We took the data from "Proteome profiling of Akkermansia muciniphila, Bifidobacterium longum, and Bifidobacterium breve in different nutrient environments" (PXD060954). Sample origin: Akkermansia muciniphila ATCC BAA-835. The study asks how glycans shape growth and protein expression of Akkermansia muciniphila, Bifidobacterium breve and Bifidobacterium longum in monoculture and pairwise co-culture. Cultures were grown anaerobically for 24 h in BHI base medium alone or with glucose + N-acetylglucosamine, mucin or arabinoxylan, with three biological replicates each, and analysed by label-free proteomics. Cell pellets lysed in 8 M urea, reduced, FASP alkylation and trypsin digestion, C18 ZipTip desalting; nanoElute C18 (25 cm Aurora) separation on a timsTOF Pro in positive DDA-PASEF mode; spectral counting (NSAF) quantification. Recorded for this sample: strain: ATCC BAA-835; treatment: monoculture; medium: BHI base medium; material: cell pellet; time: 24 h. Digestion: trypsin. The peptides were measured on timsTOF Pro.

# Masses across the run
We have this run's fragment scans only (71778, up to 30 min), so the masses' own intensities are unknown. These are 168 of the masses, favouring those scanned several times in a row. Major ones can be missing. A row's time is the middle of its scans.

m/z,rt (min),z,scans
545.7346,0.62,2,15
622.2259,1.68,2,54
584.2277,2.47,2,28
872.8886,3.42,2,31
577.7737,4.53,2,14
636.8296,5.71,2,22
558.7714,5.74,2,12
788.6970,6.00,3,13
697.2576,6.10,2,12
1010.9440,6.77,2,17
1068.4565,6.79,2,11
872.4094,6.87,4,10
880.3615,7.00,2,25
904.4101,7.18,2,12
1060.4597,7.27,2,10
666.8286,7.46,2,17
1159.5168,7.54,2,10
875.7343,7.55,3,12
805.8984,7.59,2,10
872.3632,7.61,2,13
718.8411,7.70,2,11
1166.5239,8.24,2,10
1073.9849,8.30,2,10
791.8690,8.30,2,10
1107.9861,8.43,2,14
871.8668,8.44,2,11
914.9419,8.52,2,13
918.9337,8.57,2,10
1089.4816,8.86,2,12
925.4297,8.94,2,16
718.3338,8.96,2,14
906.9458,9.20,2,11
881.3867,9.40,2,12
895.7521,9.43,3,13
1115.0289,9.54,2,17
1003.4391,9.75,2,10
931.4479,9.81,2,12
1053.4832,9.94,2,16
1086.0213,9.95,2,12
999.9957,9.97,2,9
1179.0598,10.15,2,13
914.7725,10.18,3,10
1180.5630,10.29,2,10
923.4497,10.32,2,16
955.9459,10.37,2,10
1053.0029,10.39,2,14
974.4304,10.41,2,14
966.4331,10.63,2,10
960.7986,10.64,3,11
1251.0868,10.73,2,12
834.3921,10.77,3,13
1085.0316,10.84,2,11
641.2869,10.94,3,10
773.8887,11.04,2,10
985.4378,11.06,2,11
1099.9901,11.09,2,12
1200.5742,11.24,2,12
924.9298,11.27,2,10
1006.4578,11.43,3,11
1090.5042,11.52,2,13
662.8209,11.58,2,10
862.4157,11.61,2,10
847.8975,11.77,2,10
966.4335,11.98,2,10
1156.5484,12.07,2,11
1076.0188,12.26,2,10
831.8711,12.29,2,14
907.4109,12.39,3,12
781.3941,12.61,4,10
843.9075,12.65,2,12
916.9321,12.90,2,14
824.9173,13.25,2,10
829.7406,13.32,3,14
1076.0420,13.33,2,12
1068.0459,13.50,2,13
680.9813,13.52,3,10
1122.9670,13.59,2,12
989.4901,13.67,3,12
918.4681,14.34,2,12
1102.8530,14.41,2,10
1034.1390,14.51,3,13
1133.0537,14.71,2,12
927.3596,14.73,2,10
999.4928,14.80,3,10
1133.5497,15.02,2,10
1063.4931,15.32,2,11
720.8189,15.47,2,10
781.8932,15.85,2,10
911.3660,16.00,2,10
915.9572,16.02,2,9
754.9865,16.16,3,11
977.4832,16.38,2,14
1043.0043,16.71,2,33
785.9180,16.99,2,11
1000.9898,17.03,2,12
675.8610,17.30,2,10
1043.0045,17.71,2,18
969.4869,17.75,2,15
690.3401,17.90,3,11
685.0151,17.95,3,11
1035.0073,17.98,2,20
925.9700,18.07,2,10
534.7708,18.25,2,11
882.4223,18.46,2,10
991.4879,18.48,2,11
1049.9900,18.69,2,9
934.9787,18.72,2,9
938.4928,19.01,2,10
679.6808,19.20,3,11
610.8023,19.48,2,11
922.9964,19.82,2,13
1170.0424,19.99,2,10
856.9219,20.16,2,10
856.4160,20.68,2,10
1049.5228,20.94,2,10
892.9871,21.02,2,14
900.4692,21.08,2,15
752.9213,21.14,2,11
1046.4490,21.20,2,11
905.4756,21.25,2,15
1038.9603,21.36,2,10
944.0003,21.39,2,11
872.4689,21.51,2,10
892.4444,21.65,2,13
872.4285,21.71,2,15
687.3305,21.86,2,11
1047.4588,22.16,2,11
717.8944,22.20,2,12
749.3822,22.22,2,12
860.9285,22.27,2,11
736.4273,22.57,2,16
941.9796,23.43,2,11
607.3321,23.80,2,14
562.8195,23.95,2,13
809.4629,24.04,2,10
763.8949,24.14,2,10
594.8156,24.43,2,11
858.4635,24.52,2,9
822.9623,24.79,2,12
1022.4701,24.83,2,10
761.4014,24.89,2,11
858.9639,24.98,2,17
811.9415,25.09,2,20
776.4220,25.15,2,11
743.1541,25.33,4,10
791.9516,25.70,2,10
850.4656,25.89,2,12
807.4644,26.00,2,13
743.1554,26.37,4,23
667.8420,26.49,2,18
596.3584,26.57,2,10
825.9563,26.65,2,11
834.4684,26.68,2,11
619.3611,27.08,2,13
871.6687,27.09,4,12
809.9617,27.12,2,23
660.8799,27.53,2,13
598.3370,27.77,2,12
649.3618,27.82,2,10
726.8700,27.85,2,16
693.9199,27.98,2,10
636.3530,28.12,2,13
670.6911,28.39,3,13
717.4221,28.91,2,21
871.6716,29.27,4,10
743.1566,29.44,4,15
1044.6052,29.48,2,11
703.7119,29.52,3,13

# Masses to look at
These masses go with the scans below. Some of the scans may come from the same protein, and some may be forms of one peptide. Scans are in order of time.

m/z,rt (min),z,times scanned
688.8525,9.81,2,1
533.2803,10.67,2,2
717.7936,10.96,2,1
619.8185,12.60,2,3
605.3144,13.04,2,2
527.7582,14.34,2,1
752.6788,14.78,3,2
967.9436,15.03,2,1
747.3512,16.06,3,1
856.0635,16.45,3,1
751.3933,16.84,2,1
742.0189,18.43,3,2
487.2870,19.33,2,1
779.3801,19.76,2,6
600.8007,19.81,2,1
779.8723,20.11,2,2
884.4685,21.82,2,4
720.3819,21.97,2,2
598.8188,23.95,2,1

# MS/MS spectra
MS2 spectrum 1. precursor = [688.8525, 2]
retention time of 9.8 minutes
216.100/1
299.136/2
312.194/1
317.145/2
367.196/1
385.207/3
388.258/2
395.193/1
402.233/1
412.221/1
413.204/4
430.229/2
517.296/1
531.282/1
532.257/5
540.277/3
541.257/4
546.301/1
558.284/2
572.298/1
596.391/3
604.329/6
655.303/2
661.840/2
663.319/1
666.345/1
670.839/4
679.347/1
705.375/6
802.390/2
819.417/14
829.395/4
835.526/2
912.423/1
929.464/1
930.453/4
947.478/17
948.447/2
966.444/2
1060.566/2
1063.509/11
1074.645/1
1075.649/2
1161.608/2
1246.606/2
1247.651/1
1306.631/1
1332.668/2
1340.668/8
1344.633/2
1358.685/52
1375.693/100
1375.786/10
Match: QSTIQNTSEQLK, 99%
Identified fragments:
216.10  b2+
299.14  b3-H2O+
317.15  b3+
388.26  y3+
402.23  a4+
412.22  b4-H2O+
413.20  b4-NH3+
430.23  b4+
517.30  y4+
540.28  b5-H2O+
541.26  b5-NH3+
558.28  b5+
572.30  y10-H2O++
604.33  y5+
655.30  b6-NH3+
705.38  y6+
802.39  y7-NH3+
819.42  y7+
929.46  y8-H2O+
930.45  y8-NH3+
947.48  y8+
1060.57  y9+
1161.61  y10+

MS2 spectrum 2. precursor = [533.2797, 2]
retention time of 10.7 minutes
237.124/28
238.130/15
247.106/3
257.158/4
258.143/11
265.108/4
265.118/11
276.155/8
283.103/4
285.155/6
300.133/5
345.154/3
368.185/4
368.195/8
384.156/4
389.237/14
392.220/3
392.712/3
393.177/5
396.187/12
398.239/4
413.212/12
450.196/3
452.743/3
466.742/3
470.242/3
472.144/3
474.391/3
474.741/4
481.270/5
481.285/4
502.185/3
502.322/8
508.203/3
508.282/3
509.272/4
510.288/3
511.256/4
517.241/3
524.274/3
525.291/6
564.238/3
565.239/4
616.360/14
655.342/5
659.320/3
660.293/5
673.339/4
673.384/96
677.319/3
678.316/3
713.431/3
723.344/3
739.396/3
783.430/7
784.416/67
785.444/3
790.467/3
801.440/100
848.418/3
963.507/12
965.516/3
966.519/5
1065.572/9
Match: TYQGNIIEK, 99%
Identified fragments:
237.12  a2+
247.11  b2-H2O+
258.14  y2-H2O+
265.12  b2+
276.16  y2+
285.16  GNI internal
389.24  y3+
392.22  y7-H2O++
392.71  y7-NH3++
393.18  b3+
398.24  GNII internal
413.21  QGNI internal
450.20  b4+
502.32  y4+
524.27  p-H2O++
564.24  b5+
616.36  y5+
659.32  b6-H2O+
660.29  b6-NH3+
673.38  y6+
677.32  b6+
783.43  y7-H2O+
784.42  y7-NH3+
801.44  y7+

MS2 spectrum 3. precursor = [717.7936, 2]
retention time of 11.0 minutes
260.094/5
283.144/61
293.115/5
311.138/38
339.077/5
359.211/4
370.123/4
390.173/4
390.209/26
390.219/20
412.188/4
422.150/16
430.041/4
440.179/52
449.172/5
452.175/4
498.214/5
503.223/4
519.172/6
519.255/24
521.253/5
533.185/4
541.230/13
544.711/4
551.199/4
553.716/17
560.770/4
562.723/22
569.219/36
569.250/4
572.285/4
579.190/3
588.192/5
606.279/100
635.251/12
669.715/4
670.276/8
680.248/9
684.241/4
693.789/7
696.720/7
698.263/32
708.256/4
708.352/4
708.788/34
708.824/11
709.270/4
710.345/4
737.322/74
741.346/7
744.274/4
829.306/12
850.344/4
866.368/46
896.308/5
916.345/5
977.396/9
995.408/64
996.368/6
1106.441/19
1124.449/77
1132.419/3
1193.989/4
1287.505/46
Match: FYEEEMSESQR, 99%
Identified fragments:
283.14  a2+
293.12  YE internal
311.14  b2+
390.21  y3+
412.19  a3+
440.18  b3+
498.21  y8++
519.17  EEEM internal
519.26  y4+
541.23  a4+
551.20  YEEE internal
553.72  y9-H2O++
562.72  y9++
569.22  b4+
606.28  y5+
635.25  y10-H2O++
680.25  b5-H2O+
698.26  b5+
708.79  p-H2O++
709.27  p-NH3++
737.32  y6+
829.31  b6+
866.37  y7+
916.35  b7+
977.40  y8-H2O+
995.41  y8+
1106.44  y9-H2O+
1124.45  y9+
1132.42  b9+
1287.51  y10+

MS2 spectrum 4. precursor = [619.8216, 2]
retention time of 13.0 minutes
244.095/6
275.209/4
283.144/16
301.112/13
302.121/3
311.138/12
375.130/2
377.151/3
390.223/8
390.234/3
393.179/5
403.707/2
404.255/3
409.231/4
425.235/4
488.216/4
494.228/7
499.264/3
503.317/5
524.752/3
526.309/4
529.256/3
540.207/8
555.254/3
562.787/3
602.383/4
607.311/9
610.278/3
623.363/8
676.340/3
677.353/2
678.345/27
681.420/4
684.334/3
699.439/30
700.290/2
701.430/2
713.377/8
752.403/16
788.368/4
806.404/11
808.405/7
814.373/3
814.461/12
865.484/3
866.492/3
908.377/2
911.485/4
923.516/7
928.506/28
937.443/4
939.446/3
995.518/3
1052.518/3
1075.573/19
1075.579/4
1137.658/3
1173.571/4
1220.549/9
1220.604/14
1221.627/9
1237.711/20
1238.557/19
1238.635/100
Match: YFNDPVLDKK, 99%
Identified fragments:
275.21  y2+
283.14  a2+
311.14  b2+
390.23  y3+
425.24  DPVL internal
503.32  y4+
540.21  b4+
602.38  y5+
699.44  y6+
814.46  y7+
911.49  y8-NH3+
928.51  y8+
1075.58  y9+
1238.64  p+

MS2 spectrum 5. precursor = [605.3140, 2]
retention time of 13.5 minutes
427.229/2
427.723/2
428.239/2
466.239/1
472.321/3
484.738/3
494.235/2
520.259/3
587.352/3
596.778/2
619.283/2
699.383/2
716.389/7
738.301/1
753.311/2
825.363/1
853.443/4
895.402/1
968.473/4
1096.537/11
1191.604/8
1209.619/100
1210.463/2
Match: IGADHEDIAIR, 99%
Identified fragments:
427.23  y7++
466.24  a5+
472.32  y4+
484.74  y8++
494.24  b5+
520.26  y9++
587.35  y5+
716.39  y6+
738.30  b7+
853.44  y7+
968.47  y8+
1096.54  y10+
1209.62  p+

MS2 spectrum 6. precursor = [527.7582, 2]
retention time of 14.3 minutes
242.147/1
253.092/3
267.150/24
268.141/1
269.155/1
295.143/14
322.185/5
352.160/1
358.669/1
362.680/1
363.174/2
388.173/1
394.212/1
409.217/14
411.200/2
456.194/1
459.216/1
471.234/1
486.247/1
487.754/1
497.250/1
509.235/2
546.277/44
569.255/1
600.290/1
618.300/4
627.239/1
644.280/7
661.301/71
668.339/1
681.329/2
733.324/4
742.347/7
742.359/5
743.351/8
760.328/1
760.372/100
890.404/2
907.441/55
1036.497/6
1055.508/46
Match: FFVDHSFR, 99%
Identified fragments:
253.09  DH internal
267.15  a2+
295.14  b2+
322.19  y2+
352.16  VDH internal
394.21  b3+
409.22  y3+
509.24  b4+
546.28  y4+
644.28  y5-NH3+
661.30  y5+
733.32  b6+
742.36  y6-H2O+
743.35  y6-NH3+
760.37  y6+
890.40  y7-NH3+
907.44  y7+

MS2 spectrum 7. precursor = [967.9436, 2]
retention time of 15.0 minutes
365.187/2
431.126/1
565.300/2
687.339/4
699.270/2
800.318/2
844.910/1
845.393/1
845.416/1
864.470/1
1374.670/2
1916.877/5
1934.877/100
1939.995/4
Match: MDDSIHTDASPTVSISMK, 90%
Identified fragments:
365.19  y3+
431.13  b4-H2O+
565.30  y5+
687.34  y13++
699.27  b6+
800.32  b7+
844.91  y16++
845.42  y16++ iso1
1934.88  p+

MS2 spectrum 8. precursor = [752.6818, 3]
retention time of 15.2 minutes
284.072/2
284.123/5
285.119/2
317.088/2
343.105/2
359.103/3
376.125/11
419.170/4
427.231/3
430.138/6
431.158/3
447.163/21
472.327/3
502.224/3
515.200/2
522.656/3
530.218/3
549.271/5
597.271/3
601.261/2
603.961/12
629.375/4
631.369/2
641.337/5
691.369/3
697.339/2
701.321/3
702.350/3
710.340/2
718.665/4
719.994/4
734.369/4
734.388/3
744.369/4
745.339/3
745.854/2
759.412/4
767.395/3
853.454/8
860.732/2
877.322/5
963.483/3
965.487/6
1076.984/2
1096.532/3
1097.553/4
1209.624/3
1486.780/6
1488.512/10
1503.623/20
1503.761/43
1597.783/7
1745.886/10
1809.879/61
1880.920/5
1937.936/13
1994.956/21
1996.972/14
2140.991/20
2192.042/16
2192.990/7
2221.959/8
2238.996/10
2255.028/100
Against scan 5, this peptide measures about 1046.41 Da heavier. Recurring here: that scan's y4+, y7+, y7++ and y10+.
Match: NM[Oxidation]GGAPDAM[Oxidation]VAIGADHEDIAIR, 90%
Identified fragments:
284.12  APD internal
359.10  b4-NH3+
376.13  b4+
419.17  a5+
427.23  y7++
430.14  b5-NH3+
431.16  PDAM[Oxidation] internal
447.16  b5+
472.33  y4+
601.26  PDAM[Oxidation]VA internal
853.45  y7+
877.32  b9+
1096.53  y10+
1209.62  y11+
1597.78  y15+
1745.89  y17-CH4SO+
1809.88  y17+
1880.92  y18+
1937.94  y19+
1994.96  y20+

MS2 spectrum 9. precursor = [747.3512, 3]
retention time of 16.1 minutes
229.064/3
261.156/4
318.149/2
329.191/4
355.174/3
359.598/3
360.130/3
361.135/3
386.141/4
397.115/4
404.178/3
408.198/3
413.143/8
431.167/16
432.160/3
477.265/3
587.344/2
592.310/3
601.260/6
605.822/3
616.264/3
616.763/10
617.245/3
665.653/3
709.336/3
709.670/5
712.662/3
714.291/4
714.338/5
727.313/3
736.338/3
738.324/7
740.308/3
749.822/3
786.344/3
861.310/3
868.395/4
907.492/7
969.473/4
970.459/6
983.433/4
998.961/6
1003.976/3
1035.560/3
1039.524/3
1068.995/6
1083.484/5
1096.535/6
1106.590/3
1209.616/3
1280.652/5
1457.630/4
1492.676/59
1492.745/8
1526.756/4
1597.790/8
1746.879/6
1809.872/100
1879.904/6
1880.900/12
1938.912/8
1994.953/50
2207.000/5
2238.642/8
Compared with scan 8, this peptide measures about 15.99 Da lighter. The peaks in common include scan 8's y10+, y11+, y15+, y17+, y18+ and y20+. Moved by the same mass: that scan's b4+ to 360.13, b5+ to 431.17.
Match: NMGGAPDAM[Oxidation]VAIGADHEDIAIR, 99%
Identified fragments:
229.06  b2-NH3+
318.15  AM[Oxidation]V internal
360.13  b4+
431.17  b5+
587.34  y5+
601.26  PDAM[Oxidation]VA internal
665.65  y20+++
709.34  y21+++
709.67  y21+++ iso1
714.29  b8+
861.31  b9+
969.47  y19++
1039.52  y9+
1096.54  y10+
1209.62  y11+
1280.65  y12+
1526.76  y14+
1597.79  y15+
1809.87  y17+
1880.90  y18+
1994.95  y20+

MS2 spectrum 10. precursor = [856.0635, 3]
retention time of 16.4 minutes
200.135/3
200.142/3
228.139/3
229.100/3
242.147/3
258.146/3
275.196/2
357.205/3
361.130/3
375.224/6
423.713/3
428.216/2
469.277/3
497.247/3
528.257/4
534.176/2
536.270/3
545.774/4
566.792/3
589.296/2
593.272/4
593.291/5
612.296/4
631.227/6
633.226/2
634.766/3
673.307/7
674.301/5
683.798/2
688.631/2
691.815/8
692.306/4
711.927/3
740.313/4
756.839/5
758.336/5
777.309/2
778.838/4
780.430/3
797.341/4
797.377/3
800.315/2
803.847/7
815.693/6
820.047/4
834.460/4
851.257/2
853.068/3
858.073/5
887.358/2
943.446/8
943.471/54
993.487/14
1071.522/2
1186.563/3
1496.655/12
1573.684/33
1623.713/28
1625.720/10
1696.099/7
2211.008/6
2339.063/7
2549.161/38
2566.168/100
Match: NIQLNHIC[Carbamidomethyl]PMC[Carbamidomethyl]NQPNDELVEK, 99%
Identified fragments:
200.14  a2+
228.14  b2+
258.15  y2-H2O+
375.22  y3+
423.71  y7++
469.28  b4+
497.25  b8++
534.18  MC[Carbamidomethyl]NQ internal
536.27  y9++
545.77  b9++
593.29  y10++
673.31  y11++
778.84  y13-NH3++
803.85  b13-NH3++
943.47  y8+
993.49  b8+
1071.52  y9+
1573.68  y13+
1623.71  b13+
2211.01  y18+
2339.06  y19+
2566.17  p+

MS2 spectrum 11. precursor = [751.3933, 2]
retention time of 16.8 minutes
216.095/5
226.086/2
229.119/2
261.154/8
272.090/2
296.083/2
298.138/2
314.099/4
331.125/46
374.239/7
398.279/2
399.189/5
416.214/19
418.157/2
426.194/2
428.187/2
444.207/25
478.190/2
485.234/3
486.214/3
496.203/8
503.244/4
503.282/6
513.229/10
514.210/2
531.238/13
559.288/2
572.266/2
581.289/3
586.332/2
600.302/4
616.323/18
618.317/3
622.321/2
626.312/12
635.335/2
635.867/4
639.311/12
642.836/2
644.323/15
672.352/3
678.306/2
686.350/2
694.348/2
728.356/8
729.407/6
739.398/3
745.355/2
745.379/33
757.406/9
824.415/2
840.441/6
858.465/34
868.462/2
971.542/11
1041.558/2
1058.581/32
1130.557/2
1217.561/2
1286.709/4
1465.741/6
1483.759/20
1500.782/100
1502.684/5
Match: SQDISLLQNEINK, 99%
Identified fragments:
216.10  b2+
229.12  DI internal
261.15  y2+
314.10  b3-NH3+
331.13  b3+
374.24  y3+
416.21  a4+
426.19  b4-H2O+
444.21  b4+
485.23  LQNE internal
503.24  a5+
503.28  y4+
513.23  b5-H2O+
514.21  b5-NH3+
531.24  b5+
586.33  y10++
600.30  y5-NH3+
616.32  a6+
626.31  b6-H2O+
635.34  y11-NH3++
644.32  b6+
728.36  y6-NH3+
729.41  a7+
739.40  b7-H2O+
745.38  y6+
757.41  b7+
858.47  y7+
971.54  y8+
1041.56  y9-NH3+
1058.58  y9+

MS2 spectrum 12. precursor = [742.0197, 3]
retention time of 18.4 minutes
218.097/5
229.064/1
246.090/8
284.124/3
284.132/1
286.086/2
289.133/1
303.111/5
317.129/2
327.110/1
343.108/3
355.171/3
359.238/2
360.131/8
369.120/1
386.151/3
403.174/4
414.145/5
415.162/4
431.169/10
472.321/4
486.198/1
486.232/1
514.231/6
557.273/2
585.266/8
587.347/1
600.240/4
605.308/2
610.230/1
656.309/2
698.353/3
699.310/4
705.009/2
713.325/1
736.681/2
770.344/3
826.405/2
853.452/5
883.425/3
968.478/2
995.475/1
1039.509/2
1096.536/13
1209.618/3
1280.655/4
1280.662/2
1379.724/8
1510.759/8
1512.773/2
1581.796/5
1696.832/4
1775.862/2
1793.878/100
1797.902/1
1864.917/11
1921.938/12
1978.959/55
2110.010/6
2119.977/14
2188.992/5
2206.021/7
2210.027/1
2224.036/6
Compared with scan 9, the neutral mass is about 15.99 Da lighter. Recurring here: scan 9's b4+, b5+, y5+, y9+, y10+, y11+ and y12+. Shifted by that mass: scan 9's y14+ to 1510.76, y15+ to 1581.80, y17+ to 1793.88, y18+ to 1864.92, y20+ to 1978.96.
Match: NMGGAPDAMVAIGADHEDIAIR, 99%
Identified fragments:
218.10  a2+
229.06  b2-NH3+
246.09  b2+
284.12  APD internal
286.09  b3-NH3+
303.11  b3+
317.13  MGGA internal
343.11  b4-NH3+
359.24  y3+
360.13  b4+
403.17  a5+
414.15  b5-NH3+
415.16  PDAM internal
431.17  b5+
472.32  y4+
514.23  PDAMV internal
585.27  PDAMVA internal
587.35  y5+
605.31  y11++
853.45  y7+
968.48  y8+
1039.51  y9+
1096.54  y10+
1209.62  y11+
1280.66  y12+
1379.72  y13+
1510.76  y14+
1581.80  y15+
1696.83  y16+
1775.86  y17-H2O+
1793.88  y17+
1864.92  y18+
1921.94  y19+
1978.96  y20+
2110.01  y21+
2224.04  p+

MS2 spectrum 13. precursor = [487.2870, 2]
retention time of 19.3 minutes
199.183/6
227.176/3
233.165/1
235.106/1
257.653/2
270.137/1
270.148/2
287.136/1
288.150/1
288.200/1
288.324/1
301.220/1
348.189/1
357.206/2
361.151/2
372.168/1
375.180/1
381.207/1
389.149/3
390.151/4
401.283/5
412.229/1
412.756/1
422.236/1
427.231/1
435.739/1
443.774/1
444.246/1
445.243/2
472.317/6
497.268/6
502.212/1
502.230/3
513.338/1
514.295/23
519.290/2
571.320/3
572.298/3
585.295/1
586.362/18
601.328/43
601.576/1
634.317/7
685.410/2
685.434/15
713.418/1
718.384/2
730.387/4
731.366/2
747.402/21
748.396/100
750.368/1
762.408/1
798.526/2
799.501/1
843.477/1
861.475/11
Match: LILDC[Carbamidomethyl]IVK, 85%; another sequence or form, 15%
Identified fragments:
199.18  a2+
227.18  b2+
422.24  y7-NH3++
519.29  y4+
634.32  y5+
730.39  y6-NH3+
747.40  y6+
843.48  y7-NH3+

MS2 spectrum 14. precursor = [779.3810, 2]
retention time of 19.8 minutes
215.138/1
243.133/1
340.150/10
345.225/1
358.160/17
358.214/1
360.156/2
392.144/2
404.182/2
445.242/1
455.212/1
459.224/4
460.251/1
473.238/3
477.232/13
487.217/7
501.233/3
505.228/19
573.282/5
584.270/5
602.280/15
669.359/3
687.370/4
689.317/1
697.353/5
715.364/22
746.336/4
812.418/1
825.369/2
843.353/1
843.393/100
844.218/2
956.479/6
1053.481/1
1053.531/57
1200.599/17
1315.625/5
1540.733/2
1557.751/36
Match: EIDFPIPGNDDAVR, 99%
Identified fragments:
215.14  a2+
243.13  b2+
340.15  b3-H2O+
345.23  y3+
358.16  b3+
358.21  FPI internal
360.16  DFP internal
460.25  y4+
473.24  IDFP internal
477.23  a4+
487.22  b4-H2O+
505.23  b4+
584.27  b5-H2O+
602.28  b5+
687.37  a6+
689.32  y6+
697.35  b6-H2O+
715.36  b6+
746.34  y7+
812.42  b7+
843.39  y8+
956.48  y9+
1053.53  y10+
1200.60  y11+
1315.63  y12+
1557.75  p+

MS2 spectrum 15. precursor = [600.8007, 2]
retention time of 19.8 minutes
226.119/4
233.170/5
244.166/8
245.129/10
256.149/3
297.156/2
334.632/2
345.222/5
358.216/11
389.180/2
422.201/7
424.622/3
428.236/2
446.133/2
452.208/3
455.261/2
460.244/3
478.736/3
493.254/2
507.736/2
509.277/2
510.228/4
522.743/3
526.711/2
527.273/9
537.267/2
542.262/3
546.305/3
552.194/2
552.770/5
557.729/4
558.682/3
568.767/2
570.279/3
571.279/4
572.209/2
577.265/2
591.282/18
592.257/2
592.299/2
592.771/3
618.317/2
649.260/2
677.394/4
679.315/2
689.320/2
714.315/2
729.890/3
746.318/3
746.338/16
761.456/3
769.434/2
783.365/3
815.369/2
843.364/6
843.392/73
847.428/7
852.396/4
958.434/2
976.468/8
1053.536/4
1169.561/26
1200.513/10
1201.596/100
Relative to scan 14, this peptide measures about 357.16 Da lighter. The peaks in common include scan 14's y3+, y4+, y6+, y7+, y8+ and y10+. Shifted by that mass: that scan's b7+ to 455.26 (b4+ here).
Match: FPIPGNDDAVR, 99%
Identified fragments:
245.13  b2+
345.22  y3+
358.22  b3+
422.20  y8++
455.26  b4+
460.24  y4+
478.74  y9++
527.27  y10++
592.30  p-NH3++
689.32  y6+
746.34  y7+
843.39  y8+
1053.54  y10+

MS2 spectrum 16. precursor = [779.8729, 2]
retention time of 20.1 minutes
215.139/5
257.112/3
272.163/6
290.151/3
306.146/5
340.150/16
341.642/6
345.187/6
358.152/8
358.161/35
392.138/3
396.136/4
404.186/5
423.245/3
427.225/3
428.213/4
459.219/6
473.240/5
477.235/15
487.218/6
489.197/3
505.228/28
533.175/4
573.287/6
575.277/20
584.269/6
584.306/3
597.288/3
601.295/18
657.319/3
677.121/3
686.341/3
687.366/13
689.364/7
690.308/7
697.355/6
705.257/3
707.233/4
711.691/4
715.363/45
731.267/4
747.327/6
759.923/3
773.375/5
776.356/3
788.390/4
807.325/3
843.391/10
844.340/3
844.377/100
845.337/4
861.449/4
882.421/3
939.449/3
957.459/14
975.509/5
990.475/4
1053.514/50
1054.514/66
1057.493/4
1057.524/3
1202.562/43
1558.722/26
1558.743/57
Compared with scan 14, this peptide measures about 0.98 Da heavier. Recurring here: scan 14's b3+, b4+ and b6+. Shifted by that mass: scan 14's y6+ to 690.31, y7+ to 747.33, y8+ to 844.38, y9+ to 957.46, y10+ to 1054.51.
Match: EIDFPIPGN[Deamidated]DDAVR, 99%
Identified fragments:
215.14  a2+
340.15  b3-H2O+
358.16  b3+
473.24  IDFP internal
477.24  a4+
487.22  b4-H2O+
505.23  b4+
575.28  y5+
584.27  b5-H2O+
601.30  y11++
687.37  a6+
690.31  y6+
697.36  b6-H2O+
715.36  b6+
747.33  y7+
844.38  y8+
939.45  y9-H2O+
957.46  y9+
1054.51  y10+
1558.74  p+

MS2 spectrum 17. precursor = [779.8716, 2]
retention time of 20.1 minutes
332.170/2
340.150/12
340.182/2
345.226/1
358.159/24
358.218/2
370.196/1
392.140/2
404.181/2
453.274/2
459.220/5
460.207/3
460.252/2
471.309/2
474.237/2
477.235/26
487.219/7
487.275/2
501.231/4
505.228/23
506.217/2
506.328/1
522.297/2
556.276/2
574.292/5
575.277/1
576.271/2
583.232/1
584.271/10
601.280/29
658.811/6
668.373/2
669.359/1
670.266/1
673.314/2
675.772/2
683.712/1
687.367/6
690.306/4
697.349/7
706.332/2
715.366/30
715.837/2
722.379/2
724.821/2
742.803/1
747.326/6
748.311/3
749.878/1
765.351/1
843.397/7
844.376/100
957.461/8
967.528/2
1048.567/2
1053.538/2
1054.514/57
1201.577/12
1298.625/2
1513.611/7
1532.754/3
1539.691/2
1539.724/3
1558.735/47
The same precursor as scan 16 and at about the same time. The peaks in common include that scan's b4+, b6+, y5+, y6+, y7+, y8+, y9+ and y10+.
Match: EIDFPIPGN[Deamidated]DDAVR, 98%
Identified fragments:
340.15  b3-H2O+
345.23  y3+
358.16  b3+
460.25  y4+
477.24  a4+
487.22  b4-H2O+
505.23  b4+
575.28  y5+
584.27  b5-H2O+
658.81  y12++
687.37  a6+
690.31  y6+
697.35  b6-H2O+
715.37  b6+
747.33  y7+
844.38  y8+
957.46  y9+
1054.51  y10+
1201.58  y11+
1558.74  p+

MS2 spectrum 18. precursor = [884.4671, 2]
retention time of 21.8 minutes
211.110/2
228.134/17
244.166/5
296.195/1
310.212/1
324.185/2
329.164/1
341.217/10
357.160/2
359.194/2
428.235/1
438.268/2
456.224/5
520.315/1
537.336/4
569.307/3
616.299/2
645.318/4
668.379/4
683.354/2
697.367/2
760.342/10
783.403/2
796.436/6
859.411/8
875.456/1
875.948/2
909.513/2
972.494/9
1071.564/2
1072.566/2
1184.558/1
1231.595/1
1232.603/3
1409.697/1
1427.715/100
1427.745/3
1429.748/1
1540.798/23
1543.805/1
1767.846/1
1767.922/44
Match: LNIPVC[Carbamidomethyl]VLVDTNADPK, 99%
Identified fragments:
211.11  b2-NH3+
228.13  b2+
244.17  y2+
310.21  IPV internal
341.22  b3+
357.16  PVC[Carbamidomethyl] internal
359.19  y3+
438.27  b4+
456.22  PVC[Carbamidomethyl]V internal
520.32  b5-NH3+
537.34  b5+
569.31  PVC[Carbamidomethyl]VL internal
616.30  y11++
645.32  y6+
668.38  PVC[Carbamidomethyl]VLV internal
697.37  b6+
760.34  y7+
796.44  b7+
859.41  y8+
875.46  p-H2O++
875.95  p-NH3++
909.51  b8+
972.49  y9+
1071.56  y10+
1072.57  y10+ iso1
1231.60  y11+
1409.70  y13-H2O+
1427.72  y13+
1540.80  y14+
1767.92  p+

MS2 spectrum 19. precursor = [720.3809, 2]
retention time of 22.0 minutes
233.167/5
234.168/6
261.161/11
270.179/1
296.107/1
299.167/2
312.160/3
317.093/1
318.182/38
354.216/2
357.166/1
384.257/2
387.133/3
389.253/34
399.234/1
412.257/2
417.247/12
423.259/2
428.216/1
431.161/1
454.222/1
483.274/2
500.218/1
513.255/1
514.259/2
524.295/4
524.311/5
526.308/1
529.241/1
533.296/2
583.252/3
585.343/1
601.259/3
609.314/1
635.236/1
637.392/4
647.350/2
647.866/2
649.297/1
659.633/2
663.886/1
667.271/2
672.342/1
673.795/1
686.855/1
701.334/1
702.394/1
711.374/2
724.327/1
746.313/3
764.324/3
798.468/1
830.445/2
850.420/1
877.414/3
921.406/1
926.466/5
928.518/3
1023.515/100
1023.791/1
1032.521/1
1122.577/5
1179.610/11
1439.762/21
Match: FLGVPC[Carbamidomethyl]ELTYIK, 99%
Identified fragments:
233.17  a2+
261.16  b2+
318.18  b3+
387.13  PC[Carbamidomethyl]E internal
389.25  a4+
399.23  b4-H2O+
417.25  b4+
423.26  y3+
500.22  PC[Carbamidomethyl]EL internal
524.31  y4+
637.39  y5+
711.37  p-H2O++
764.32  PC[Carbamidomethyl]ELTY internal
926.47  y7+
1023.52  y8+
1122.58  y9+
1179.61  y10+
1439.76  p+

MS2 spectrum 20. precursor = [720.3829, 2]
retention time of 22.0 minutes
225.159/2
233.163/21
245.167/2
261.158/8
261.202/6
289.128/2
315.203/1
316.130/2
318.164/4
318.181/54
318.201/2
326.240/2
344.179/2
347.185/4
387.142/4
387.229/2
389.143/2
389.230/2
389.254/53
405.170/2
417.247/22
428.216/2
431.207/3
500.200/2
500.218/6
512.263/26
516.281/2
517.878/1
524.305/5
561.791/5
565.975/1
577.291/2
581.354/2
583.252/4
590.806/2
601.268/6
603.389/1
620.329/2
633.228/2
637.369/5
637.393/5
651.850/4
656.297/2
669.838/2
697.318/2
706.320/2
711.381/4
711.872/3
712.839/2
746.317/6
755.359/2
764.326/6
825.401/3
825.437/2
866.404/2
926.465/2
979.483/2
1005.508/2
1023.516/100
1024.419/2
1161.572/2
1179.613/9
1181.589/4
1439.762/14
The same precursor as scan 19 and at about the same time. Shared peaks include that scan's b2+, b3+, b4+, y4+, y5+, y7+, y8+ and y10+.
Match: FLGVPC[Carbamidomethyl]ELTYIK, 99%
Identified fragments:
233.16  a2+
261.16  b2+
318.18  b3+
344.18  ELT internal
389.25  a4+
417.25  b4+
500.22  PC[Carbamidomethyl]EL internal
512.26  y8++
524.31  y4+
561.79  y9++
601.27  PC[Carbamidomethyl]ELT internal
637.39  y5+
711.38  p-H2O++
711.87  p-NH3++
764.33  PC[Carbamidomethyl]ELTY internal
926.47  y7+
1005.51  y8-H2O+
1023.52  y8+
1179.61  y10+
1439.76  p+

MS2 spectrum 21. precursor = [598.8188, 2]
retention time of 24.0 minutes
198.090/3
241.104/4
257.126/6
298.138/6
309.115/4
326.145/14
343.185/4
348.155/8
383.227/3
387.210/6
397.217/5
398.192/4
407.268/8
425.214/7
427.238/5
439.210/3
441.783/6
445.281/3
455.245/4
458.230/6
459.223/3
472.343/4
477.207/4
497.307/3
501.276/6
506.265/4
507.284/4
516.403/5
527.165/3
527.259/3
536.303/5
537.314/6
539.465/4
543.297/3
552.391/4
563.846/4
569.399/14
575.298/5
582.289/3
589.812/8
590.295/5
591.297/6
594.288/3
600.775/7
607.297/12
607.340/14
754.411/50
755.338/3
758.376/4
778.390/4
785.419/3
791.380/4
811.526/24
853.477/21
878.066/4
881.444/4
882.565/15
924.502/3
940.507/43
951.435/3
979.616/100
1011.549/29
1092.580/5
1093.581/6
Match: NAASVFAEFLK, 99%
Identified fragments:
257.13  b3+
326.15  b4-H2O+
348.16  FAE internal
407.27  y3+
425.21  b5-H2O+
427.24  y7++
536.30  y4+
589.81  p-H2O++
590.30  b6+
607.34  y5+
754.41  y6+
853.48  y7+
940.51  y8+
1011.55  y9+
Likely co-fragmented peptide: AFPAELPLLVK (2+, m/z 599.36): y4+ 472.34, y5+ 569.40, y7+ 811.53, y8+ 882.57, y9+ 979.62

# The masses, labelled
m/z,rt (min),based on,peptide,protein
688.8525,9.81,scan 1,QSTIQNTSEQLK,Rad50/SbcC-type AAA domain-containing protein (B2UMW2)
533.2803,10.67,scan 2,TYQGNIIEK,Rad50/SbcC-type AAA domain-containing protein (B2UMW2)
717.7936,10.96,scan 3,FYEEEMSESQR,Rad50/SbcC-type AAA domain-containing protein (B2UMW2)
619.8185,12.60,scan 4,YFNDPVLDKK,Rad50/SbcC-type AAA domain-containing protein (B2UMW2)
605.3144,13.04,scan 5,IGADHEDIAIR,rpsB
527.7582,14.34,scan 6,FFVDHSFR,Rad50/SbcC-type AAA domain-containing protein (B2UMW2)
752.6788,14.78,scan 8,NM[Oxidation]GGAPDAM[Oxidation]VAIGADHEDIAIR,rpsB
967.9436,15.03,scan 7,MDDSIHTDASPTVSISMK,Rad50/SbcC-type AAA domain-containing protein (B2UMW2)
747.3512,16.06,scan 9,NMGGAPDAM[Oxidation]VAIGADHEDIAIR,rpsB
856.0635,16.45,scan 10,NIQLNHIC[Carbamidomethyl]PMC[Carbamidomethyl]NQPNDELVEK,Rad50/SbcC-type AAA domain-containing protein (B2UMW2)
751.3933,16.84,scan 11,SQDISLLQNEINK,Rad50/SbcC-type AAA domain-containing protein (B2UMW2)
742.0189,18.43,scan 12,NMGGAPDAMVAIGADHEDIAIR,rpsB
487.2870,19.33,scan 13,LILDC[Carbamidomethyl]IVK,rpsB
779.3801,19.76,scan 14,EIDFPIPGNDDAVR,rpsB
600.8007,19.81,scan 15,FPIPGNDDAVR,rpsB
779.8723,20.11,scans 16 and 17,EIDFPIPGN[Deamidated]DDAVR,rpsB
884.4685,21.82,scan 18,LNIPVC[Carbamidomethyl]VLVDTNADPK,rpsB
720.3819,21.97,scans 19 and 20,FLGVPC[Carbamidomethyl]ELTYIK,Rad50/SbcC-type AAA domain-containing protein (B2UMW2)
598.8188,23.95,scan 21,NAASVFAEFLK,Rad50/SbcC-type AAA domain-containing protein (B2UMW2)

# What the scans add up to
- Scans 1, 2, 3, 4, 6, 7, 10, 11, 19, 20 and 21: 10 peptides of Rad50/SbcC-type AAA domain-containing protein (Amuc_0328, B2UMW2). These scans cover residues 70-78, 91-108, 212-221, 299-311, 348-368, 520-531, 550-568, 598-608 and 647-658 of its 671 residues.
- Scans 5, 8, 9, 12, 13, 14, 15, 16, 17 and 18: 6 peptides of Small ribosomal subunit protein uS2 (rpsB, B2UPX6). These scans cover residues 153-174, 179-208 and 212-219 of its 231 residues.